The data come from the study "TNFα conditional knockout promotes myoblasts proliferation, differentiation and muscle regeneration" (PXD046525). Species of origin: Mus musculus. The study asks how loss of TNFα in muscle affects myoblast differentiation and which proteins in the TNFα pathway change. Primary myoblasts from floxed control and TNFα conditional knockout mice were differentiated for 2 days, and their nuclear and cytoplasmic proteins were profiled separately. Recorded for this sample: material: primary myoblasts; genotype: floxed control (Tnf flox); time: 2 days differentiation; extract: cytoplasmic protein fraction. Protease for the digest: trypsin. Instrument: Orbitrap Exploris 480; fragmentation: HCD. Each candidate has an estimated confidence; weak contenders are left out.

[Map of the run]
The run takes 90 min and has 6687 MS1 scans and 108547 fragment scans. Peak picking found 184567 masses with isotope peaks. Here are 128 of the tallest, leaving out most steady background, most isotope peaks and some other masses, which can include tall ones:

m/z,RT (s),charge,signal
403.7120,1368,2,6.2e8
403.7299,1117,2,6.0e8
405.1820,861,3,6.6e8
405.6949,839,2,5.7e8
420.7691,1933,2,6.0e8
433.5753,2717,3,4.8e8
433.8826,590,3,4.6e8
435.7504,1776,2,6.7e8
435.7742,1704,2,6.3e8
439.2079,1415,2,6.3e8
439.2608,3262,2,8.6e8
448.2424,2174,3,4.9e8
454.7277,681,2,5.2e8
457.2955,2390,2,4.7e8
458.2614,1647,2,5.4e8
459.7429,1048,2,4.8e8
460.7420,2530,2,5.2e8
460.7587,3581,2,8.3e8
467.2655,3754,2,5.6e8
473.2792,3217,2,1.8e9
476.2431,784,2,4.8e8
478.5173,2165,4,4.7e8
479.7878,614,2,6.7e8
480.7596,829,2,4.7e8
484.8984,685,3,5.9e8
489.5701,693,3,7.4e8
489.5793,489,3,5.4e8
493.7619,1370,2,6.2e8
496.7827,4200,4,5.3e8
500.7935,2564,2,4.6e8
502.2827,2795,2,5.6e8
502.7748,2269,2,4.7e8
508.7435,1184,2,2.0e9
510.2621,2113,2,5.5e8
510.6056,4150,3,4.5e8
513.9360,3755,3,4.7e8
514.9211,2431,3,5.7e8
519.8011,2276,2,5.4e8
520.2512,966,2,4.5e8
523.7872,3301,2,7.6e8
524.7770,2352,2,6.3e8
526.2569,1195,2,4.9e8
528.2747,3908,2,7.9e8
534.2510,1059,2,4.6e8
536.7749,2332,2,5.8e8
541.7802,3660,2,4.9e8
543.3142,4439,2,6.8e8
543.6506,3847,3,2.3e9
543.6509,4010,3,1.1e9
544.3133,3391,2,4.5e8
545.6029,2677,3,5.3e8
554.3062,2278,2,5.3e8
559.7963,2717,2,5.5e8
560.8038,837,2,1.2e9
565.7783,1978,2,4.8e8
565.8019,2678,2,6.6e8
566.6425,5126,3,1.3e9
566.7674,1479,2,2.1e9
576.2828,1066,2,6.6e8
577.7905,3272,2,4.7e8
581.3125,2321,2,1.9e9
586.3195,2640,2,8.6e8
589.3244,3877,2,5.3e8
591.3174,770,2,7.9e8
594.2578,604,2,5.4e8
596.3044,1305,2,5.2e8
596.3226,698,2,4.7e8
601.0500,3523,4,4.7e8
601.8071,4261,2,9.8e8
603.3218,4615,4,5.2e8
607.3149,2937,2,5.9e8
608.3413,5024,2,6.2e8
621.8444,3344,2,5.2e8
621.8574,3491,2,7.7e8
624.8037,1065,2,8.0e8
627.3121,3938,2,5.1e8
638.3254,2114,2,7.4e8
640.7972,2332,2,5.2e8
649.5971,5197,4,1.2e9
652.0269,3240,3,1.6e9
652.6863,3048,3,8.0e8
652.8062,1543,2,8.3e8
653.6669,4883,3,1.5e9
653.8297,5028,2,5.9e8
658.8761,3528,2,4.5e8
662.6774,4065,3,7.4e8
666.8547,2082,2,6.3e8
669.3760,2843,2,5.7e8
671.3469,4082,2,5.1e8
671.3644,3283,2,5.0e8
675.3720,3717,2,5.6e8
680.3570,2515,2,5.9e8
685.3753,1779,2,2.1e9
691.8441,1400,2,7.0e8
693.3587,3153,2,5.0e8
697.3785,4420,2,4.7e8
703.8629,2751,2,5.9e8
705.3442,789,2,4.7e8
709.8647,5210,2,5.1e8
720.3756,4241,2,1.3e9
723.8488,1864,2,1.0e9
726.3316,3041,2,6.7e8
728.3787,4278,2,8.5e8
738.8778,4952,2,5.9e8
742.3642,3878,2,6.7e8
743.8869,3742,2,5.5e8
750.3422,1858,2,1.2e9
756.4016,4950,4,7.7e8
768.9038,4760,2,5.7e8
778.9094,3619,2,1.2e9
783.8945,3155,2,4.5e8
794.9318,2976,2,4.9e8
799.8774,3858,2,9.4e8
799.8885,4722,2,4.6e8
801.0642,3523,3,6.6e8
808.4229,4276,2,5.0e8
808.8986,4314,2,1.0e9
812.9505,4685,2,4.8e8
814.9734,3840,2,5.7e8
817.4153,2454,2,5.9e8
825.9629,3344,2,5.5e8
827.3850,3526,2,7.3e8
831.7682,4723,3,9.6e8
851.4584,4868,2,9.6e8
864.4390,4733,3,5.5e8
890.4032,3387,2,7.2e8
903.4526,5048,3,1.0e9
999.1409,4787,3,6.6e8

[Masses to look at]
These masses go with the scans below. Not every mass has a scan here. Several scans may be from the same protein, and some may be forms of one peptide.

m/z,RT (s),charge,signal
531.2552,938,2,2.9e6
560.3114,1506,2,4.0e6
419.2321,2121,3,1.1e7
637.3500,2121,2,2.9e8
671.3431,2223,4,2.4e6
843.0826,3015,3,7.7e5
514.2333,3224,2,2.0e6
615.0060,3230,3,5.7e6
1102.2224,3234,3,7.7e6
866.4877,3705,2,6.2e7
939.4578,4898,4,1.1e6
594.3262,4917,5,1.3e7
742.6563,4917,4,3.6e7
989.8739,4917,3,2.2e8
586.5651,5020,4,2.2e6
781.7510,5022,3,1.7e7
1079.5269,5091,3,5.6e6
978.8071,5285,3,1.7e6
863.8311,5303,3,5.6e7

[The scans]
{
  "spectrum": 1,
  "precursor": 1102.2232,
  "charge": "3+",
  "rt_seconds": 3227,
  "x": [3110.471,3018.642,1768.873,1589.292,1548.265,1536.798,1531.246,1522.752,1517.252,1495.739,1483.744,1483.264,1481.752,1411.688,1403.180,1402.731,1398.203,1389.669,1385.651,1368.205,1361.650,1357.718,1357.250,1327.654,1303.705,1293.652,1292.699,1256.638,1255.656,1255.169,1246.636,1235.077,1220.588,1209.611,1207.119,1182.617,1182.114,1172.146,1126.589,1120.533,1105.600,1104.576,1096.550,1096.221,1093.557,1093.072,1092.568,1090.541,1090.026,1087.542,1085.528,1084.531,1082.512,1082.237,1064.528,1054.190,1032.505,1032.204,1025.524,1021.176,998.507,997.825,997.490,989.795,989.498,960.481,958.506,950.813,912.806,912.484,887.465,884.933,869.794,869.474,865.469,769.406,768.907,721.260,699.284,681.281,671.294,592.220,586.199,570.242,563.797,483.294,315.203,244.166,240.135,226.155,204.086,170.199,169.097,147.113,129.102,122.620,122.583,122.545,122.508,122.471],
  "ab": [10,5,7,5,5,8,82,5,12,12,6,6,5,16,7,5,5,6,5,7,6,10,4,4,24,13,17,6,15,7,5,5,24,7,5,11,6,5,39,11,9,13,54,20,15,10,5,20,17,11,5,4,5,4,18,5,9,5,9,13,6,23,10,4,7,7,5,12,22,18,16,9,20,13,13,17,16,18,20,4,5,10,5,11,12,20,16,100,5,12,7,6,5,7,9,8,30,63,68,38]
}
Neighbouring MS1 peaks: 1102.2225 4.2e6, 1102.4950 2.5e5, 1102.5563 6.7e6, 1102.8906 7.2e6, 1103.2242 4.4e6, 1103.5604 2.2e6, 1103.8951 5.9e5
Peptide candidates: no peptide assigned

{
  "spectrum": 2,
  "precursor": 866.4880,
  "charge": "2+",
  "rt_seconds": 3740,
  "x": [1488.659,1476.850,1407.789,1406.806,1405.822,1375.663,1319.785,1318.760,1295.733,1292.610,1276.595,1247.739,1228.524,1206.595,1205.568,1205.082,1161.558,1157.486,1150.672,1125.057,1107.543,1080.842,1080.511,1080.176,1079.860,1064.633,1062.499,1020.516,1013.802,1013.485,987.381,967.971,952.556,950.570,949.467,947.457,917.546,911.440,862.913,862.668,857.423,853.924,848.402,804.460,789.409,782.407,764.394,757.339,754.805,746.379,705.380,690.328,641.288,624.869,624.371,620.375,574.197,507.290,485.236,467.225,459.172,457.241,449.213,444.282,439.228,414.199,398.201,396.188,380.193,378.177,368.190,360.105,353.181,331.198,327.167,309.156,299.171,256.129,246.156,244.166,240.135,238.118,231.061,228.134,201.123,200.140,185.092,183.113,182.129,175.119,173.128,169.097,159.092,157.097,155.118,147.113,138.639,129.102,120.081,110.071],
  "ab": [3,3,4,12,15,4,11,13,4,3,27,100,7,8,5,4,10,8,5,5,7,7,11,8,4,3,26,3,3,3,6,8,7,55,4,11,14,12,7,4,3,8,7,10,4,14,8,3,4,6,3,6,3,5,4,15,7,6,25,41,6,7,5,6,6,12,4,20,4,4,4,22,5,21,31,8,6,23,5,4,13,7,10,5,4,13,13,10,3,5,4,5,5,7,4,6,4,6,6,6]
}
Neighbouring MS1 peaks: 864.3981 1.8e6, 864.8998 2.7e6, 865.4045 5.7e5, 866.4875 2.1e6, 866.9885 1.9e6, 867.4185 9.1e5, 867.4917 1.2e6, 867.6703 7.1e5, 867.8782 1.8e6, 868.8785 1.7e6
Peptide candidates: {"SPAASAPSLPPAAAVLPSK": "98%"}
Source protein: Reticulon-4 (Rtn4, Q99P72)
Peak annotations: 1247.739: y(13), 950.570: y(10), 467.225: b(6)-H2O, 327.167: b(4), 485.236: b(6), 256.129: b(3), 331.198: y(3), 396.188: b(5)-H2O, 1405.822: y(15), 782.407: b(9), 240.135: internal-PAA, 185.092: b(2), 414.199: b(5), 183.113: internal-SL-H2O, 764.394: b(9)-H2O, 309.156: b(4)-H2O, 457.241: a(6), 238.118: b(3)-H2O, 157.097: a(2), 507.290: internal-PPAAAV, 444.282: y(4), 299.171: a(4), 129.102: y(1)-H2O, 147.113: y(1), 169.097: internal-PA, 624.869: y(13) 2+ iso1, 228.134: a(3), 398.201: internal-PAASA, 624.371: y(13) 2+, 201.123: internal-SL, 173.128: internal-SL-CO, 1476.850: y(16)

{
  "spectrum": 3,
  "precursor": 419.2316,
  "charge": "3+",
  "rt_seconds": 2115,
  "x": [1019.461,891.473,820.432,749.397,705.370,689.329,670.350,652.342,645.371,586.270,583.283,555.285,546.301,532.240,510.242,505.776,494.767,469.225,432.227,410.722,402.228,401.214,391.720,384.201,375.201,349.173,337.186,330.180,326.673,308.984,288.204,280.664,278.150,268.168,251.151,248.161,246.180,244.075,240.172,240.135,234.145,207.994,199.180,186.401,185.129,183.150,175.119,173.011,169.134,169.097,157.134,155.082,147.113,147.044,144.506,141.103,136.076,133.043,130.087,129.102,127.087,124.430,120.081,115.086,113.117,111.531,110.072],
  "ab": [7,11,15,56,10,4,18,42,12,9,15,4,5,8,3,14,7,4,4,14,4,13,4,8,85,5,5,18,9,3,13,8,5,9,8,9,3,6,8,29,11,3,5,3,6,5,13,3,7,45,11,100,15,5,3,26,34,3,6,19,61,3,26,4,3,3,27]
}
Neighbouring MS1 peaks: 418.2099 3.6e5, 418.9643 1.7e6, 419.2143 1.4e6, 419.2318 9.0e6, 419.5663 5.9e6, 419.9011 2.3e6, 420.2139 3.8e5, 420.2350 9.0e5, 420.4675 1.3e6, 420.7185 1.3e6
Peptide candidates: unassigned

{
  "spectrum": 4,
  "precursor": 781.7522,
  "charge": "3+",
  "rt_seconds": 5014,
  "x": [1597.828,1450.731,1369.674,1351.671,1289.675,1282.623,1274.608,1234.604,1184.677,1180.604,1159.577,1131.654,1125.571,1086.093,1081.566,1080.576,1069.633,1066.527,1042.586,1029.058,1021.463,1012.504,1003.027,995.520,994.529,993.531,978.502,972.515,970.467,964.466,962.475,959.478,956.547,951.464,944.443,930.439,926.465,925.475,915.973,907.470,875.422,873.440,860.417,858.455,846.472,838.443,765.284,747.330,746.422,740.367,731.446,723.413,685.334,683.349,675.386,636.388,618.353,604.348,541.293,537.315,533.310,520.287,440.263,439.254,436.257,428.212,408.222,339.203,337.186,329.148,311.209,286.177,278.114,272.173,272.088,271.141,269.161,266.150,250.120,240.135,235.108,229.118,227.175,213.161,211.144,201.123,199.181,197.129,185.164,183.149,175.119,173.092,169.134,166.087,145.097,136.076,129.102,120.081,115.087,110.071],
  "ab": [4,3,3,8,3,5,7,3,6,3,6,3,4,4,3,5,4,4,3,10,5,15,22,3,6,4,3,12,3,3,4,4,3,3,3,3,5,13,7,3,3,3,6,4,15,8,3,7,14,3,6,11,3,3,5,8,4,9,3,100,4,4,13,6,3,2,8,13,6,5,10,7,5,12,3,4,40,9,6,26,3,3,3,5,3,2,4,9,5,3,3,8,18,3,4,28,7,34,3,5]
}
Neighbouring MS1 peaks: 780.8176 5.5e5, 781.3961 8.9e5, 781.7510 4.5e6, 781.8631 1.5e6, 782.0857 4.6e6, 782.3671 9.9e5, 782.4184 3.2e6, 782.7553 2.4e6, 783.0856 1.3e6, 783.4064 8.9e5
Peptide candidates: {"AAPVPPAAAPLLDFSSDSVPPAPR": "99%"}
Source protein: Reticulon-4 (Rtn4, Q99P72)
Peak annotations: 537.315: y(5), 269.161: y(5) 2+, 120.081: immonium F, 240.135: b(3), 1003.027: y(20) 2+, 169.134: internal-PV-CO, 1012.504: y(10), 746.422: b(9), 339.203: b(4), 925.475: y(9), 440.263: y(4), 272.173: y(2), 723.413: y(7), 311.209: a(4), 266.150: internal-PPA, 604.348: b(7), 197.129: internal-PV, 408.222: internal-PPAAA, 636.388: y(6), 838.443: y(8), 1274.608: y(12), 439.254: internal-PLLD, 1184.677: b(13), 337.186: internal-PPAA, 1159.577: y(11), 675.386: b(8), 1597.828: y(15), 199.181: internal-LL-CO, 520.287: y(5)-NH3, 533.310: b(6), 211.144: internal-PL, 229.118: internal-LD, 235.108: internal-FS, 1369.674: y(13)-H2O, 175.119: y(1), 115.087: a(2), 183.149: internal-PL-CO, 227.175: internal-LL, 907.470: y(9)-H2O, 436.257: b(5), 201.123: internal-LD-CO

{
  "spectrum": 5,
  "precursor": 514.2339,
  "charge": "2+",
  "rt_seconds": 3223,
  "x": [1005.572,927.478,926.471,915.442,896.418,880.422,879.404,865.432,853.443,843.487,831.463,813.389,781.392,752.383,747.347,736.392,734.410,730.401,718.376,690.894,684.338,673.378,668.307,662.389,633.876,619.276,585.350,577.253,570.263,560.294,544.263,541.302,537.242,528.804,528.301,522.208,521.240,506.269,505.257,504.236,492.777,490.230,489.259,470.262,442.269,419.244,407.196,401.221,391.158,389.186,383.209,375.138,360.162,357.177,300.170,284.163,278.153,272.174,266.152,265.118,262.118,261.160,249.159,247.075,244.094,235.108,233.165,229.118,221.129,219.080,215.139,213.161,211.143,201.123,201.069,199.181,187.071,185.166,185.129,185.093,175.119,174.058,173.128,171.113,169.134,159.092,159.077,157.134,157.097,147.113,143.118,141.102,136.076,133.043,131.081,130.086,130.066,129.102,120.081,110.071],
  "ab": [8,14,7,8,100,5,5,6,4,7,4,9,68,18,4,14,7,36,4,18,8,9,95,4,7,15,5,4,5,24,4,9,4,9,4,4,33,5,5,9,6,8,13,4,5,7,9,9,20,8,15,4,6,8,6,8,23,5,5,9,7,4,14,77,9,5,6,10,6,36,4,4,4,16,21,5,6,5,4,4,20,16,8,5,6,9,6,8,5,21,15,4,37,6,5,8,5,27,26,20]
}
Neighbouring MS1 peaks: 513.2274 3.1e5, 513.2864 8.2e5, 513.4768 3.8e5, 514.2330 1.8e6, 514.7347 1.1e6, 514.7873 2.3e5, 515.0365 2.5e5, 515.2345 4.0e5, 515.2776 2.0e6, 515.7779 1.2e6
Peptide candidates: {"MDIFNEMK": "99%"}
Source protein: Reticulon-4 (Rtn4, Q99P72)
Peak annotations: 896.418: y(7), 668.307: y(5), 247.075: b(2), 781.392: y(6), 219.080: a(2), 521.240: y(4), 129.102: y(1)-H2O, 120.081: immonium F, 278.153: y(2), 147.113: y(1), 201.123: internal-DI-CO, 229.118: internal-DI, 244.094: internal-NE, 407.196: y(3), 389.186: y(3)-H2O, 130.086: y(1)-NH3, 490.230: internal-DIFN, 262.118: internal-FN, 360.162: b(3), 233.165: internal-IF-CO, 261.160: internal-IF

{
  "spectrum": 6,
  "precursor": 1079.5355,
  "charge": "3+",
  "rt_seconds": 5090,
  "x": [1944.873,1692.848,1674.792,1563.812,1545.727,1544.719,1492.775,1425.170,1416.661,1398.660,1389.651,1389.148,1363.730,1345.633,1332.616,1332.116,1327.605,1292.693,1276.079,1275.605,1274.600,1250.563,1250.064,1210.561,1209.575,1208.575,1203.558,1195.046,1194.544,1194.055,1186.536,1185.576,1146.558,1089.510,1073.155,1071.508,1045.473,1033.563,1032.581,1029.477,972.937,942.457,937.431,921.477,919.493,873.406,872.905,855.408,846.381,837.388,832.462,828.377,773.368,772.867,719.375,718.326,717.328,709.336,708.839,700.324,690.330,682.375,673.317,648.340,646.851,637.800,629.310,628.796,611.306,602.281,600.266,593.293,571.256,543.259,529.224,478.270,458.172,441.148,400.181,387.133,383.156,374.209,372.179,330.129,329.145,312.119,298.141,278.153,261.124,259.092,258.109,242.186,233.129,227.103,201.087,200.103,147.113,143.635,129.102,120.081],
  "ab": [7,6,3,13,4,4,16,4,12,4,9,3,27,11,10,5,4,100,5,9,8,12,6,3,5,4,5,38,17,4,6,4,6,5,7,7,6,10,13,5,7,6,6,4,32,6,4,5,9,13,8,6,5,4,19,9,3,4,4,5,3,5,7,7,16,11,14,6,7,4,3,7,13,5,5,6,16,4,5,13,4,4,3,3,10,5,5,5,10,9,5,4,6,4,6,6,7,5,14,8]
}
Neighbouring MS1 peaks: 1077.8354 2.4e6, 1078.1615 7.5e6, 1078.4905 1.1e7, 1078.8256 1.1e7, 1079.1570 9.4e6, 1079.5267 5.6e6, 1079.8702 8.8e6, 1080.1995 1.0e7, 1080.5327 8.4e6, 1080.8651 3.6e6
Peptide candidates: {"EEIKEPESFNAAAQEAEAPYISIAC(+57.02)DLIK": "90%"}
Source protein: Reticulon-4 (Rtn4, Q99P72)
Peak annotations: 1292.693: y(11), 1195.046: b(22)-NH3 2+ iso1, 919.493: y(8), 1363.730: y(12), 719.375: y(6), 1194.544: b(22)-NH3 2+, 646.851: y(11) 2+, 1492.775: y(13), 129.102: y(1)-H2O, 629.310: b(5), 1563.812: y(14), 837.388: b(15) 2+, 1032.581: y(9), 1416.661: b(13), 1345.633: b(12), 637.800: b(11) 2+, 261.124: internal-PY, 329.145: internal-AQE, 1275.605: b(11) iso1, 259.092: b(2), 120.081: immonium F, 832.462: y(7), 1274.600: b(11), 147.113: y(1), 648.340: y(5), 972.937: b(18) 2+, 611.306: b(5)-H2O, 673.317: b(12) 2+, 1071.508: b(9)-H2O, 1944.873: b(18), 628.796: b(11)-H2O 2+, 233.129: internal-PY-CO, 201.087: internal-EA, 828.377: b(15)-H2O 2+, 1186.536: b(10)-NH3, 1692.848: y(15), 942.457: b(8), 873.406: b(16) 2+ iso1, 937.431: b(17) 2+, 200.103: internal-AQ, 700.324: b(13)-NH3 2+, 312.119: internal-EAE-H2O, 773.368: b(14) 2+ iso1, 682.375: y(12) 2+, 298.141: internal-EAP, 855.408: b(7), 1203.558: b(10), 400.181: internal-AAQE, 1089.510: b(9), 258.109: internal-QE, 872.905: b(16) 2+, 709.336: b(6)-NH3, 708.839: b(13) 2+, 1545.727: b(28) 2+, 602.281: b(10) 2+, 1327.605: b(12)-H2O, 227.103: internal-EP, 1398.660: b(13)-H2O, 374.209: internal-PYI, 1544.719: b(14), 242.186: y(2)-H2O, 1194.055: b(22)-H2O 2+, 772.867: b(14) 2+, 372.179: b(3), 330.129: internal-EAE

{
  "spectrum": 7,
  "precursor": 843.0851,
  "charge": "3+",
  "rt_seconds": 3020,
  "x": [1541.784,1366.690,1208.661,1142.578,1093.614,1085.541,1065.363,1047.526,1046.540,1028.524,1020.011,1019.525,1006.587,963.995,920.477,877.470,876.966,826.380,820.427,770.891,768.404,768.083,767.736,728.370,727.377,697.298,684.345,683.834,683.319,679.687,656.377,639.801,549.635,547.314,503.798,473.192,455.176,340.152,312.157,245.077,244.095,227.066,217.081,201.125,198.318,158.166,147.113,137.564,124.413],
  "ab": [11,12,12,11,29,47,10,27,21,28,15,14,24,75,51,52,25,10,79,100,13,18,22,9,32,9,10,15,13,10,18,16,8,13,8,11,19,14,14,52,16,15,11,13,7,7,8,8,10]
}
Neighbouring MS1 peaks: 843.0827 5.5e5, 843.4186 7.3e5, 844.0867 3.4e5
Peptide candidates: {"EDIDQSSLVSSSADSPPRPPPAFK": "99%"}
Source protein: Reticulon-4 (Rtn4, Q99P72)
Peak annotations: 770.891: y(15) 2+, 820.427: y(16) 2+, 963.995: y(19) 2+, 245.077: b(2), 920.477: y(18) 2+, 1085.541: y(21) 2+, 727.377: y(14) 2+, 1093.614: y(10), 876.966: y(17) 2+, 1006.587: y(9), 455.176: b(4)-H2O, 656.377: y(6), 244.095: internal-DQ, 227.066: b(2)-H2O, 1019.525: y(20)-NH3 2+, 340.152: b(3)-H2O, 201.125: internal-SL, 547.314: y(10) 2+, 1208.661: y(11), 1366.690: y(13), 473.192: b(4), 217.081: a(2), 503.798: y(9) 2+, 147.113: y(1)

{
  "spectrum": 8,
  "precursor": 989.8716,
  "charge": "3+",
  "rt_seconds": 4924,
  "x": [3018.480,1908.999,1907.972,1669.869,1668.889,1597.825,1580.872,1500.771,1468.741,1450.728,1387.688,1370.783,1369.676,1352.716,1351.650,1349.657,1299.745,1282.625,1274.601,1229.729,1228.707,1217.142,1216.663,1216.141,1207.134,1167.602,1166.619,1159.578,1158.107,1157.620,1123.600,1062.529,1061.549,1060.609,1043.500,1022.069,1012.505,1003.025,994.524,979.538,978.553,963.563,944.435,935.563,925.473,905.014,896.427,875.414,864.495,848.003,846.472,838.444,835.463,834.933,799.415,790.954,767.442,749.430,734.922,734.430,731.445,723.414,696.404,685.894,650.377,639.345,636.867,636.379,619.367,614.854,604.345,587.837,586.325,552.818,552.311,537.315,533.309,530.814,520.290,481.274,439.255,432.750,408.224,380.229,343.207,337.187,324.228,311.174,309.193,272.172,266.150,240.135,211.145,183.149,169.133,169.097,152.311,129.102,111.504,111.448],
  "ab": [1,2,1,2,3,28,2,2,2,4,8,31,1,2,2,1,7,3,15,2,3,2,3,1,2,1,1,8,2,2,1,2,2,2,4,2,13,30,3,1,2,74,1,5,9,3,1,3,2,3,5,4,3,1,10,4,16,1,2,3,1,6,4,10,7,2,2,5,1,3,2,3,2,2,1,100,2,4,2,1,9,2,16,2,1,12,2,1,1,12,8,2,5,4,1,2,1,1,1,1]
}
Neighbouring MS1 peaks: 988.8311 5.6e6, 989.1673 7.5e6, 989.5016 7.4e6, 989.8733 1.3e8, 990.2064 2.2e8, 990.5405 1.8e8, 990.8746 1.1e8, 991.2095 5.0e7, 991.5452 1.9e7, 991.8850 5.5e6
Against scan 4, the neutral mass is about 624.36 Da heavier. Recurring here: scan 4's y(7), y(8), y(9), y(10), y(11), y(12), y(15) and y(20) 2+. Shifted by that mass: that scan's b(3) to 864.495 (b(10) here), b(4) to 963.563 (b(11) here), b(5) to 1060.609 (b(12) here), b(7) to 1228.707 (b(14) here), b(8) to 1299.745 (b(15) here).
Peptide candidates: {"KPAAGLSAAPVPPAAAPLLDFSSDSVPPAPR": "99%"}
Source protein: Reticulon-4 (Rtn4, Q99P72)
Peak annotations: 537.315: y(5), 963.563: b(11), 1370.783: b(16), 1003.025: y(20) 2+, 1597.825: y(15), 408.224: b(5)-NH3, 767.442: b(9), 1274.601: y(12), 1012.505: y(10), 337.187: internal-PPAA, 272.172: y(2), 685.894: b(16) 2+, 799.415: y(15) 2+, 439.255: internal-PLLD, 925.473: y(9), 1159.578: y(11), 1387.688: y(13), 266.150: internal-PPA, 1299.745: b(15), 650.377: b(15) 2+, 723.414: y(7), 935.563: a(11), 636.379: y(6), 211.145: internal-PL, 838.444: y(8), 790.954: b(18) 2+, 696.404: b(8), 183.149: internal-PL-CO, 530.814: b(12) 2+, 614.854: b(14) 2+, 1228.707: b(14), 905.014: b(20) 2+, 324.228: internal-PLL, 1060.609: b(12), 432.750: b(10) 2+, 864.495: b(10), 978.553: b(21) 2+, 520.290: y(5)-NH3, 1157.620: b(25)-H2O 2+, 1158.107: b(25)-NH3 2+, 1500.771: y(14), 1022.069: b(22) 2+, 169.097: internal-PA, 586.325: internal-PLLDF, 240.135: internal-PAA, 1207.134: b(26)-H2O 2+, 533.309: internal-PVPPAA, 834.933: y(16) 2+, 343.207: y(3), 1369.676: y(13)-H2O, 1166.619: b(25) 2+, 1216.141: b(26) 2+, 749.430: b(9)-H2O, 1907.972: y(19), 311.174: internal-PAAA

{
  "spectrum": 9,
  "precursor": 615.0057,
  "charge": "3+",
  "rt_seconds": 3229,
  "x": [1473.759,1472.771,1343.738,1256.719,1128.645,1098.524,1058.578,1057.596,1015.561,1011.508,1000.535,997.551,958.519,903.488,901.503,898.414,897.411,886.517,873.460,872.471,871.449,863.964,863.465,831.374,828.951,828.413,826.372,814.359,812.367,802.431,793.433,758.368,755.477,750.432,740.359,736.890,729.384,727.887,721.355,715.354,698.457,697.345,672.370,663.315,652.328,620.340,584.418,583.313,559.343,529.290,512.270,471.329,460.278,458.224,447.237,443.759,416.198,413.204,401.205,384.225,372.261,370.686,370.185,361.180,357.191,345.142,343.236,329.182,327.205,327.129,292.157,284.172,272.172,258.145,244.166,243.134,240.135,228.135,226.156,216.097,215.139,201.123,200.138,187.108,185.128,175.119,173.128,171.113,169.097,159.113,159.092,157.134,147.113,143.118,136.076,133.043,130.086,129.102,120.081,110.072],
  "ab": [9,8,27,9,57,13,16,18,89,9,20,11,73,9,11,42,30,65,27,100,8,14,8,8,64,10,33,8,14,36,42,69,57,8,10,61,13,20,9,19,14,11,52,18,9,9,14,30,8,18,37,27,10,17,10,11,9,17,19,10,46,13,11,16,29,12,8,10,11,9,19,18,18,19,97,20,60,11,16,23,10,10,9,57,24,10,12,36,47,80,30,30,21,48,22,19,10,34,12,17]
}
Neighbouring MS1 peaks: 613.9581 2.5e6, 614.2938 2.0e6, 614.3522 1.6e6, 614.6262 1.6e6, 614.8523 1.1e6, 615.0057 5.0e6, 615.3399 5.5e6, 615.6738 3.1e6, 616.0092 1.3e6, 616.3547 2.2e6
Peptide candidates: {"VSALESQIEMGNIVKPK": "99%"}
Source protein: Reticulon-4 (Rtn4, Q99P72)
Peak annotations: 872.471: y(16) 2+, 244.166: y(2), 1015.561: y(9), 159.113: a(2), 886.517: y(8), 828.951: y(15) 2+, 736.890: y(13) 2+, 240.135: b(3)-H2O, 187.108: b(2), 1128.645: y(10), 755.477: y(7), 672.370: y(12) 2+, 169.097: b(2)-H2O, 372.261: y(3), 793.433: y(14) 2+, 129.102: y(1)-H2O, 157.134: internal-AL-CO, 471.329: y(4), 1343.738: y(12), 185.128: internal-AL, 216.097: internal-SQ, 147.113: y(1), 243.134: internal-LE, 727.887: y(13)-H2O 2+, 258.145: b(3), 401.205: internal-SALE, 529.290: y(14) 3+, 458.224: internal-LESQ, 226.156: y(2)-H2O, 698.457: y(6), 863.964: y(16)-NH3 2+, 584.418: y(5), 345.142: internal-ESQ, 997.551: y(9)-H2O, 443.759: y(8) 2+, 327.205: internal-NIV, 228.135: internal-NI, 697.345: b(7)-H2O, 130.086: y(1)-NH3, 215.139: internal-LE-CO, 329.182: internal-SQI, 384.225: internal-GNIV, 200.138: internal-NI-CO, 327.129: internal-ESQ-H2O, 620.340: y(11)-NH3 2+, 416.198: internal-MGNI, 863.465: y(16)-H2O 2+, 1472.771: y(13)

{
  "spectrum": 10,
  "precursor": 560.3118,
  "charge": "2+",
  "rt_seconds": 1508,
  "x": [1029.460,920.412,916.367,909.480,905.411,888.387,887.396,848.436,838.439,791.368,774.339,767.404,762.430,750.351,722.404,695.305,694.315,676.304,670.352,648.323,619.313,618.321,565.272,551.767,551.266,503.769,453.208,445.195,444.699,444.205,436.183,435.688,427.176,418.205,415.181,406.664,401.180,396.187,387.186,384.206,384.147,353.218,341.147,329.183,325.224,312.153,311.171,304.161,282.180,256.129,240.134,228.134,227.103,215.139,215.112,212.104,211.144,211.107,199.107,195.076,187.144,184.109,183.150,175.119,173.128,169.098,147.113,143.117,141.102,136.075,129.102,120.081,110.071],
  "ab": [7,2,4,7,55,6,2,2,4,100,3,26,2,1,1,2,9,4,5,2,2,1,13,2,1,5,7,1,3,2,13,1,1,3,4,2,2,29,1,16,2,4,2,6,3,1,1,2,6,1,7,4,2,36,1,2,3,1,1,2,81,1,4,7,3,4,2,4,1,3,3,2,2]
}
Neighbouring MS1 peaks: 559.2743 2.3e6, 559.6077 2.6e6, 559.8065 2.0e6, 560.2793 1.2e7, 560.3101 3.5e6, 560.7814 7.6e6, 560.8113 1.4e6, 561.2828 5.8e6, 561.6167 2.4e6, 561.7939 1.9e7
Peptide candidates: {"LPAAPPTAPER": "99%"}
Source protein: Reticulon-4 (Rtn4, Q99P72)
Peak annotations: 767.404: y(7), 384.206: y(7) 2+, 909.480: y(9), 175.119: y(1), 282.180: b(3), 670.352: y(6), 503.769: y(10) 2+, 838.439: y(8), 183.150: a(2), 353.218: b(4), 211.144: b(2), 325.224: a(4), 304.161: y(2)

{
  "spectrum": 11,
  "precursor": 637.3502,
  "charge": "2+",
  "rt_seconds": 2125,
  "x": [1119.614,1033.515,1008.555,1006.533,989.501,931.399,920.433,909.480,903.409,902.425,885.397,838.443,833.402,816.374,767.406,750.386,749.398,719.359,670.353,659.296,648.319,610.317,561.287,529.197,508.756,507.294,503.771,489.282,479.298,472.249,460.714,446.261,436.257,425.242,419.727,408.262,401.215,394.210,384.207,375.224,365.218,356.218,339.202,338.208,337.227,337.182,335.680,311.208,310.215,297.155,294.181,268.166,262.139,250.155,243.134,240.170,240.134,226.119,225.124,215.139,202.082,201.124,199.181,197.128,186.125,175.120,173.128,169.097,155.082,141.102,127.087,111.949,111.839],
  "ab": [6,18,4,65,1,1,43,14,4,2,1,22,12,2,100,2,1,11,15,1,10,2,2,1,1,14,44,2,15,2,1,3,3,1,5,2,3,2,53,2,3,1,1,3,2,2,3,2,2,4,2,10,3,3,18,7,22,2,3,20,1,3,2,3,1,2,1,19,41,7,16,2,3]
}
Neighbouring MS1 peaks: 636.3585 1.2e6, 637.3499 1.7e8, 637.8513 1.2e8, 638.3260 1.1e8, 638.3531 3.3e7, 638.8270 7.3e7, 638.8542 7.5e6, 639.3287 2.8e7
Relative to scan 10, this peptide measures about 154.08 Da heavier. The peaks in common include that scan's y(1), y(6), y(7), y(7) 2+, y(8), y(9) and y(10) 2+. Shifted by that mass: scan 10's b(2) to 365.218 (b(4) here), b(3) to 436.257 (b(5) here), b(4) to 507.294 (b(6) here).
Peptide candidates: {"GPLPAAPPTAPER": "99%"}
Source protein: Reticulon-4 (Rtn4, Q99P72)
Peak annotations: 767.406: y(7), 1006.533: y(10), 384.207: y(7) 2+, 503.771: y(10) 2+, 155.082: b(2), 838.443: y(8), 240.134: internal-PAA, 169.097: internal-PA, 127.087: a(2), 479.298: a(6), 670.353: y(6), 507.294: b(6), 909.480: y(9), 268.166: b(3), 141.102: internal-PA-CO, 240.170: a(3), 1119.614: y(11), 419.727: y(8) 2+, 401.215: y(3), 250.155: b(3)-H2O, 436.257: b(5), 335.680: y(6) 2+, 365.218: b(4), 750.386: y(7)-NH3, 408.262: a(5), 489.282: b(6)-H2O, 175.120: y(1), 472.249: y(4), 989.501: y(10)-NH3, 749.398: y(7)-H2O

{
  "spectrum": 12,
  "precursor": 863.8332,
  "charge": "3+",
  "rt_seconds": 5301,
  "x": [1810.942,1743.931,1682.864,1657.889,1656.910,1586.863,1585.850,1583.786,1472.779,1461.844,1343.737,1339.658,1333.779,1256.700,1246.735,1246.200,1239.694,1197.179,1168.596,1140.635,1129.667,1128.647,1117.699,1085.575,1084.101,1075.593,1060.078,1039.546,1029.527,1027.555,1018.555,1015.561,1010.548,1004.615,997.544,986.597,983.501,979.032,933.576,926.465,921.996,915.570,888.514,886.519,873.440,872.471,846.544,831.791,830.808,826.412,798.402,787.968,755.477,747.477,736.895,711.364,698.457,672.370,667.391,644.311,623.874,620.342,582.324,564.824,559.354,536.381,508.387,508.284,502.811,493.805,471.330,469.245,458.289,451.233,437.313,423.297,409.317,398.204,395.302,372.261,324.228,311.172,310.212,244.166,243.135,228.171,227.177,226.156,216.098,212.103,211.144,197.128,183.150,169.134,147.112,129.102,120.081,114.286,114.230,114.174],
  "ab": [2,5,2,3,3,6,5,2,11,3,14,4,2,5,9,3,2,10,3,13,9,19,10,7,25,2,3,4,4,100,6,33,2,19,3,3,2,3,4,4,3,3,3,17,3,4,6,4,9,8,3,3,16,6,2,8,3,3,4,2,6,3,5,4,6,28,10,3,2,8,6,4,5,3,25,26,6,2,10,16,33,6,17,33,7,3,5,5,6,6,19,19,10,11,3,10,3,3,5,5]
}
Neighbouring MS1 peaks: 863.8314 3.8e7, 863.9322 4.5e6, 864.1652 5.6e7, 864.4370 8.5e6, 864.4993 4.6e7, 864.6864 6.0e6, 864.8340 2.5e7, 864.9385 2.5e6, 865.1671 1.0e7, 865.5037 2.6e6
Relative to scan 9, this peptide measures about 746.48 Da heavier. The peaks in common include scan 9's y(8), y(9), y(10), y(12), y(12) 2+, y(13), y(13) 2+ and y(16) 2+. Shifted by that mass: scan 9's b(2) to 933.576 (b(9) here), b(3) to 1004.615 (b(10) here).
Peptide candidates: {"VPLLLPNVSALESQIEMGNIVKPK": "50%", "PVLLLPNVSALESQIEMGNIVKPK": "45%"}
Source protein: Reticulon-4 (Rtn4, Q99P72), if the peptide is right
Peak annotations, assuming the first: 1027.555: y(19) 2+, 244.166: y(2), 324.228: internal-PLL, 1015.561: y(9), 536.381: b(5), 423.297: b(4), 437.313: internal-PLLL, 1084.101: y(20) 2+, 1004.615: b(10), 197.128: b(2), 1128.647: y(10), 211.144: internal-PL, 310.212: b(3), 886.519: y(8), 755.477: y(7), 372.261: y(3), 1343.737: y(12), 1140.635: y(21) 2+, 169.134: a(2), 1472.779: y(13), 395.302: a(4), 183.150: internal-PL-CO, 1197.179: y(22) 2+, 508.387: a(5), 129.102: y(1)-H2O, 1117.699: b(11), 830.808: y(23) 3+, 1246.735: b(12), 243.135: internal-LE, 846.544: b(8), 747.477: b(7), 471.330: y(4), 311.172: internal-PNV, 1018.555: y(19)-H2O 2+, 1586.863: y(14) iso1, 212.103: internal-PN, 216.098: internal-SQ, 1585.850: y(14), 1256.700: y(11), 582.324: internal-PNVSAL, 226.156: y(2)-H2O, 1743.931: y(16), 227.177: internal-LL, 872.471: y(16) 2+, 564.824: y(10) 2+, 933.576: b(9), 979.032: y(18) 2+, 228.171: internal-VK, 1461.844: b(14), 672.370: y(12) 2+, 915.570: b(9)-H2O, 147.112: y(1), 1656.910: y(15), 997.544: y(9)-H2O, 620.342: y(11)-NH3 2+, 921.996: y(17) 2+, 986.597: b(10)-H2O, 508.284: y(9) 2+, 698.457: y(6), 1333.779: b(13), 398.204: internal-PNVS, 736.895: y(13) 2+

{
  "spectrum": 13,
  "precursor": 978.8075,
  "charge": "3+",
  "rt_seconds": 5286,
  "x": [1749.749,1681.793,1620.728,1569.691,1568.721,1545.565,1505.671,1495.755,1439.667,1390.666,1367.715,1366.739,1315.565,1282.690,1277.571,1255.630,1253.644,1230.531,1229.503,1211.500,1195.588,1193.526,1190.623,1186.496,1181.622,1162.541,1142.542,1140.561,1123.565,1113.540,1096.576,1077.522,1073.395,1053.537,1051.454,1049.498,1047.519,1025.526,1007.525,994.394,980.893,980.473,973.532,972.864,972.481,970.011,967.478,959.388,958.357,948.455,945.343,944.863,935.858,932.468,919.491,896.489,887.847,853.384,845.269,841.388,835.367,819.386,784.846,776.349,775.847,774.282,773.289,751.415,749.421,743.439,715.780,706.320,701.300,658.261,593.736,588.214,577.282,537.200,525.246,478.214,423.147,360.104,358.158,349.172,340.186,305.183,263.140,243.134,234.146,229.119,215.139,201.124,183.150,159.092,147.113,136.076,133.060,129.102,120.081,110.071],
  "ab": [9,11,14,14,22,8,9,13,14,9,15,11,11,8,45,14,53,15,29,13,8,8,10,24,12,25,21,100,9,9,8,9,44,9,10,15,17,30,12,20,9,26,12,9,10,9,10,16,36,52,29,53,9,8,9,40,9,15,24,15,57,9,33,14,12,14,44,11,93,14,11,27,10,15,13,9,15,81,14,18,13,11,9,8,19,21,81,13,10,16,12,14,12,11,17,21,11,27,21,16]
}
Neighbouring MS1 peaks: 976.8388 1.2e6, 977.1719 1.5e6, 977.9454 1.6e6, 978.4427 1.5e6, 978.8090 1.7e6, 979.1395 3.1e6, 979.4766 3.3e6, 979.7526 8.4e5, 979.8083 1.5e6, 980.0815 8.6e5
Peptide candidates: {"MKESETFSDSSPIEIIDEFPTFVSAK": "90%"}
Source protein: Reticulon-4 (Rtn4, Q99P72)
Peak annotations: 1140.561: y(10), 749.421: y(7), 835.367: b(7)-H2O, 1253.644: y(11), 896.489: y(8), 784.846: b(14) 2+, 1025.526: y(9), 1229.503: b(11), 129.102: y(1)-H2O, 120.081: immonium F, 305.183: y(3), 340.186: internal-PIE, 147.113: y(1), 853.384: b(7), 841.388: b(15) 2+, 776.349: b(14)-H2O 2+ iso1, 201.124: y(2)-NH3, 1211.500: b(11)-H2O, 1007.525: y(9)-H2O, 775.847: b(14)-H2O 2+, 1366.739: y(12)

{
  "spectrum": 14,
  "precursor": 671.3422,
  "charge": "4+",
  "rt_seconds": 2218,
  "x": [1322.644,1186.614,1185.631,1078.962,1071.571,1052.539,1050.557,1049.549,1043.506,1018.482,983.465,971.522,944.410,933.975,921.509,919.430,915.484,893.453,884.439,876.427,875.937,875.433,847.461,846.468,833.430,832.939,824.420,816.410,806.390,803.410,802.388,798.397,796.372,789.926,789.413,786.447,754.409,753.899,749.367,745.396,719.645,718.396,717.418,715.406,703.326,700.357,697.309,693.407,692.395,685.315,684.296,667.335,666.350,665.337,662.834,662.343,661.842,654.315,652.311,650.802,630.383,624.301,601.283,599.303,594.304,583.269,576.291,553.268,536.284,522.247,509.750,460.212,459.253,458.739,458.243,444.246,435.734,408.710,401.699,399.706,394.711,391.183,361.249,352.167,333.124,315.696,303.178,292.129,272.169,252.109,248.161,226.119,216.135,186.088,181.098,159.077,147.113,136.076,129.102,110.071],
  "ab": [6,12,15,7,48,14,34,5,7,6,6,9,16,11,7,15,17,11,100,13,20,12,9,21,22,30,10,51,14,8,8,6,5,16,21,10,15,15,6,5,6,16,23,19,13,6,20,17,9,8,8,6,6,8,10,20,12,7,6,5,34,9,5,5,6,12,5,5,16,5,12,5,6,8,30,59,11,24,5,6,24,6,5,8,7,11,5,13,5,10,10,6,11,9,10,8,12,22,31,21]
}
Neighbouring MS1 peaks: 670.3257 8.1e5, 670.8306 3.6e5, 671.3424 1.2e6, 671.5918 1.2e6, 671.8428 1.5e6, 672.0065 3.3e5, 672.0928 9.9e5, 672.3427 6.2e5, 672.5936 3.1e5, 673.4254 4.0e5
Peptide candidates: {"SKDKEDLVCSAALHNPQESPATLTK": "99%"}
Source protein: Reticulon-4 (Rtn4, Q99P72)
Peak annotations: 884.439: y(17) 2+, 816.410: b(7), 1071.571: y(10), 630.383: y(6), 129.102: y(1)-H2O, 458.243: b(8) 2+, 832.939: y(16) 2+, 408.710: b(7) 2+, 717.418: y(7), 110.071: immonium H, 789.413: y(15) 2+, 846.468: y(8), 875.937: y(17)-NH3 2+, 915.484: b(8), 536.284: y(10) 2+, 1185.631: y(11), 753.899: y(14) 2+, 806.390: b(15) 2+, 703.326: b(6), 147.113: y(1), 509.750: b(9) 2+, 661.842: y(12) 2+, 875.433: y(17)-H2O 2+, 933.975: y(18) 2+, 315.696: y(6) 2+, 216.135: b(2), 248.161: y(2), 824.420: y(16)-NH3 2+, 252.109: internal-HN, 624.301: b(12) 2+, 159.077: internal-SA, 685.315: b(6)-H2O, 352.167: b(6) 2+, 333.124: internal-CSAA, 399.706: b(7)-H2O 2+, 1018.482: b(9), 459.253: b(4), 749.367: b(14) 2+, 1322.644: y(12), 226.119: internal-PQ, 798.397: b(7)-H2O, 983.465: b(18) 2+, 361.249: y(3), 553.268: b(10) 2+, 745.396: y(14)-NH3 2+

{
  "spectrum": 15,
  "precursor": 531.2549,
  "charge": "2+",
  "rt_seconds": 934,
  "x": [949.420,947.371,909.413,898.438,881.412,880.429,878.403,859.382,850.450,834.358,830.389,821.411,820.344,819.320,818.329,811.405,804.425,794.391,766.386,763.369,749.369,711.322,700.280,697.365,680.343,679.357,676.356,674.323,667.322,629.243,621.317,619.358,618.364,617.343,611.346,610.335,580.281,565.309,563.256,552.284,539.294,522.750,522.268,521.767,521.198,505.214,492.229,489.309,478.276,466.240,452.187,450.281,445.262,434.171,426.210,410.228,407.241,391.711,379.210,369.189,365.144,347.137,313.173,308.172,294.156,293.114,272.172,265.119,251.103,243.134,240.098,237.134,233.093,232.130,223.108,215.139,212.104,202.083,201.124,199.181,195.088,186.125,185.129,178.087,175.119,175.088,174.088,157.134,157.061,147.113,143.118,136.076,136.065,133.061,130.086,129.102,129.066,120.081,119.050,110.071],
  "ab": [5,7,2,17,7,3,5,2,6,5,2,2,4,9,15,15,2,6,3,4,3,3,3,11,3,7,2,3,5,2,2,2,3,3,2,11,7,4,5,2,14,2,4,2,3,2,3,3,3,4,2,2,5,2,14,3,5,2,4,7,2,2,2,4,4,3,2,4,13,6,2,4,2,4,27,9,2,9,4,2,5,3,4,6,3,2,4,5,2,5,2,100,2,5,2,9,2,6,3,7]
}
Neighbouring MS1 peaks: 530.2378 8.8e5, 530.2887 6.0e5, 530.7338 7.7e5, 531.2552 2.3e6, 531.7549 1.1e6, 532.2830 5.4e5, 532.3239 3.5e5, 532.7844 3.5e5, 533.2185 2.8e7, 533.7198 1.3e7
Peptide candidates: {"YSNSALGHVN": "99%"}
Source protein: Reticulon-4 (Rtn4, Q99P72)
Peak annotations: 136.076: immonium Y, 223.108: a(2), 898.438: y(9), 811.405: y(8), 426.210: y(4), 539.294: y(5), 251.103: b(2), 697.365: y(7), 610.335: y(6), 202.083: internal-SN, 110.071: immonium H, 679.357: y(7)-H2O, 881.412: y(9)-NH3, 369.189: y(3), 133.061: y(1), 195.088: internal-GH, 157.134: internal-AL-CO, 407.241: internal-LGHV, 522.268: y(5)-NH3, 294.156: internal-GHV, 174.088: internal-SN-CO, 308.172: internal-LGH, 237.134: internal-HV, 185.129: internal-AL, 232.130: y(2), 379.210: internal-ALGH, 880.429: y(9)-H2O, 680.343: y(7)-NH3, 365.144: b(3), 233.093: b(2)-H2O, 347.137: b(3)-H2O, 434.171: b(4)-H2O

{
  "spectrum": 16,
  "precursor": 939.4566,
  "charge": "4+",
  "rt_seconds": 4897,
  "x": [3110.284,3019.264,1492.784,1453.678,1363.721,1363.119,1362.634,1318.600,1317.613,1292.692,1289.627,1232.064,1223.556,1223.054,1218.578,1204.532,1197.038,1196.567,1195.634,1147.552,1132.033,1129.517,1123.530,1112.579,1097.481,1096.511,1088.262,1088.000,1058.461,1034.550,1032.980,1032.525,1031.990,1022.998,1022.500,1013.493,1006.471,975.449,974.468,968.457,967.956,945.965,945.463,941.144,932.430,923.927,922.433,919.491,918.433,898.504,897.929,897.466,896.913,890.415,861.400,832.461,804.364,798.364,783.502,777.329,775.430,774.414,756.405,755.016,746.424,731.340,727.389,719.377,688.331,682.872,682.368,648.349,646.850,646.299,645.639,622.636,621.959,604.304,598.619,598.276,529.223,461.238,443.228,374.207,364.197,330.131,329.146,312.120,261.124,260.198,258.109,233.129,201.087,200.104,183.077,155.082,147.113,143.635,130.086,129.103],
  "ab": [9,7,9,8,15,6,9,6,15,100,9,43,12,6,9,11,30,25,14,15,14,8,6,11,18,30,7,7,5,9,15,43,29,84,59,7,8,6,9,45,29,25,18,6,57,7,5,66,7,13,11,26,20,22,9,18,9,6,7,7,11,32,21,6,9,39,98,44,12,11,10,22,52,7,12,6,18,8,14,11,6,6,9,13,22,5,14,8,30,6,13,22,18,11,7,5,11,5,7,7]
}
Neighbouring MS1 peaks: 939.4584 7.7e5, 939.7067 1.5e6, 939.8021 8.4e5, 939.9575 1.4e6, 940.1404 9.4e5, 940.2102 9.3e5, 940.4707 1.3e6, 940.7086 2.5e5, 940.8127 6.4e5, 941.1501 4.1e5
Compared with scan 6, this peptide measures about 518.21 Da heavier. The peaks in common include that scan's y(6), y(7), y(8), y(11), y(11) 2+, y(12), y(12) 2+ and y(13). Moved by the same mass, divided by the ion's charge: that scan's b(10) 2+ to 861.400 (b(15) 2+ here), b(11) 2+ to 896.913 (b(16) 2+ here), b(12) 2+ to 932.430 (b(17) 2+ here), b(13) 2+ to 967.956 (b(18) 2+ here), b(14) 2+ to 1031.990 (b(19) 2+ here).
Peptide candidates: {"TSDSKEEIKEPESFNAAAQEAEAPYISIAC(+57.02)DLIK": "99%"}
Source protein: Reticulon-4 (Rtn4, Q99P72)
Peak annotations: 1292.692: y(11), 919.491: y(8), 932.430: b(17) 2+, 646.850: y(11) 2+, 968.457: b(18) 2+ iso1, 719.377: y(6), 1232.064: b(23) 2+, 731.340: b(20) 3+, 1096.511: b(20) 2+, 261.124: internal-PY, 1031.990: b(19) 2+, 967.956: b(18) 2+, 890.415: b(8), 233.129: internal-PY-CO, 648.349: y(5), 896.913: b(16) 2+, 201.087: internal-EA, 832.461: y(7), 621.959: b(17) 3+, 1147.552: b(10), 1363.721: y(12), 1132.033: b(21) 2+, 1195.634: y(10), 329.146: internal-AQE, 258.109: internal-QE, 374.207: internal-PYI, 1223.556: b(23)-NH3 2+, 645.639: b(18) 3+, 688.331: b(19) 3+, 598.276: b(16) 3+, 200.104: internal-AQ, 147.113: y(1), 682.872: y(12) 2+ iso1, 682.368: y(12) 2+, 1492.784: y(13), 1218.578: y(33) 3+, 861.400: b(15) 2+, 804.364: b(14) 2+, 1453.678: b(27)-NH3 2+, 312.120: internal-EAE-H2O, 129.103: y(1)-H2O, 923.927: b(17)-NH3 2+, 130.086: y(1)-NH3, 777.329: b(7), 1088.000: b(20)-NH3 2+, 183.077: internal-EA-H2O, 755.016: b(21) 3+, 461.238: internal-PYIS, 260.198: y(2), 1223.054: b(23)-H2O 2+, 330.131: internal-EAE

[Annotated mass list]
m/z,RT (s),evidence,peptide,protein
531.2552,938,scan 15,YSNSALGHVN,Rtn4
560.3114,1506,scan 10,LPAAPPTAPER,Rtn4
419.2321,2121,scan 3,no label,-
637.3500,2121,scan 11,GPLPAAPPTAPER,Rtn4
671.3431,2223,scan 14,SKDKEDLVCSAALHNPQESPATLTK,Rtn4
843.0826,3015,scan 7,EDIDQSSLVSSSADSPPRPPPAFK,Rtn4
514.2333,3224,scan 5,MDIFNEMK,Rtn4
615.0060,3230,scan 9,VSALESQIEMGNIVKPK,Rtn4
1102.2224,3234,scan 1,no label,-
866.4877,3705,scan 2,SPAASAPSLPPAAAVLPSK,Rtn4
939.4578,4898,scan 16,TSDSKEEIKEPESFNAAAQEAEAPYISIAC(+57.02)DLIK,Rtn4
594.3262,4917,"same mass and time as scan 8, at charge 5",KPAAGLSAAPVPPAAAPLLDFSSDSVPPAPR,Rtn4
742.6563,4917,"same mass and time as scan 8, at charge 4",KPAAGLSAAPVPPAAAPLLDFSSDSVPPAPR,Rtn4
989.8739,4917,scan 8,KPAAGLSAAPVPPAAAPLLDFSSDSVPPAPR,Rtn4
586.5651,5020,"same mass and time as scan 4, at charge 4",AAPVPPAAAPLLDFSSDSVPPAPR,Rtn4
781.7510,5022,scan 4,AAPVPPAAAPLLDFSSDSVPPAPR,Rtn4
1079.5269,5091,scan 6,EEIKEPESFNAAAQEAEAPYISIAC(+57.02)DLIK,Rtn4
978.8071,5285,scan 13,MKESETFSDSSPIEIIDEFPTFVSAK,Rtn4
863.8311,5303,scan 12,VPLLLPNVSALESQIEMGNIVKPK (uncertain),"Rtn4, if the peptide is right"

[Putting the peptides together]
- Scans 2, 4, 5, 6, 7, 8, 9, 10, 11, 13, 14, 15 and 16: 13 peptides of Reticulon-4 (Rtn4, Q99P72). These scans cover residues 2-25, 59-102, 109-127, 311-335, 349-356, 648-681, 829-854, 925-941 and 1061-1070 of its 1162 residues. Scan 12 may belong here too.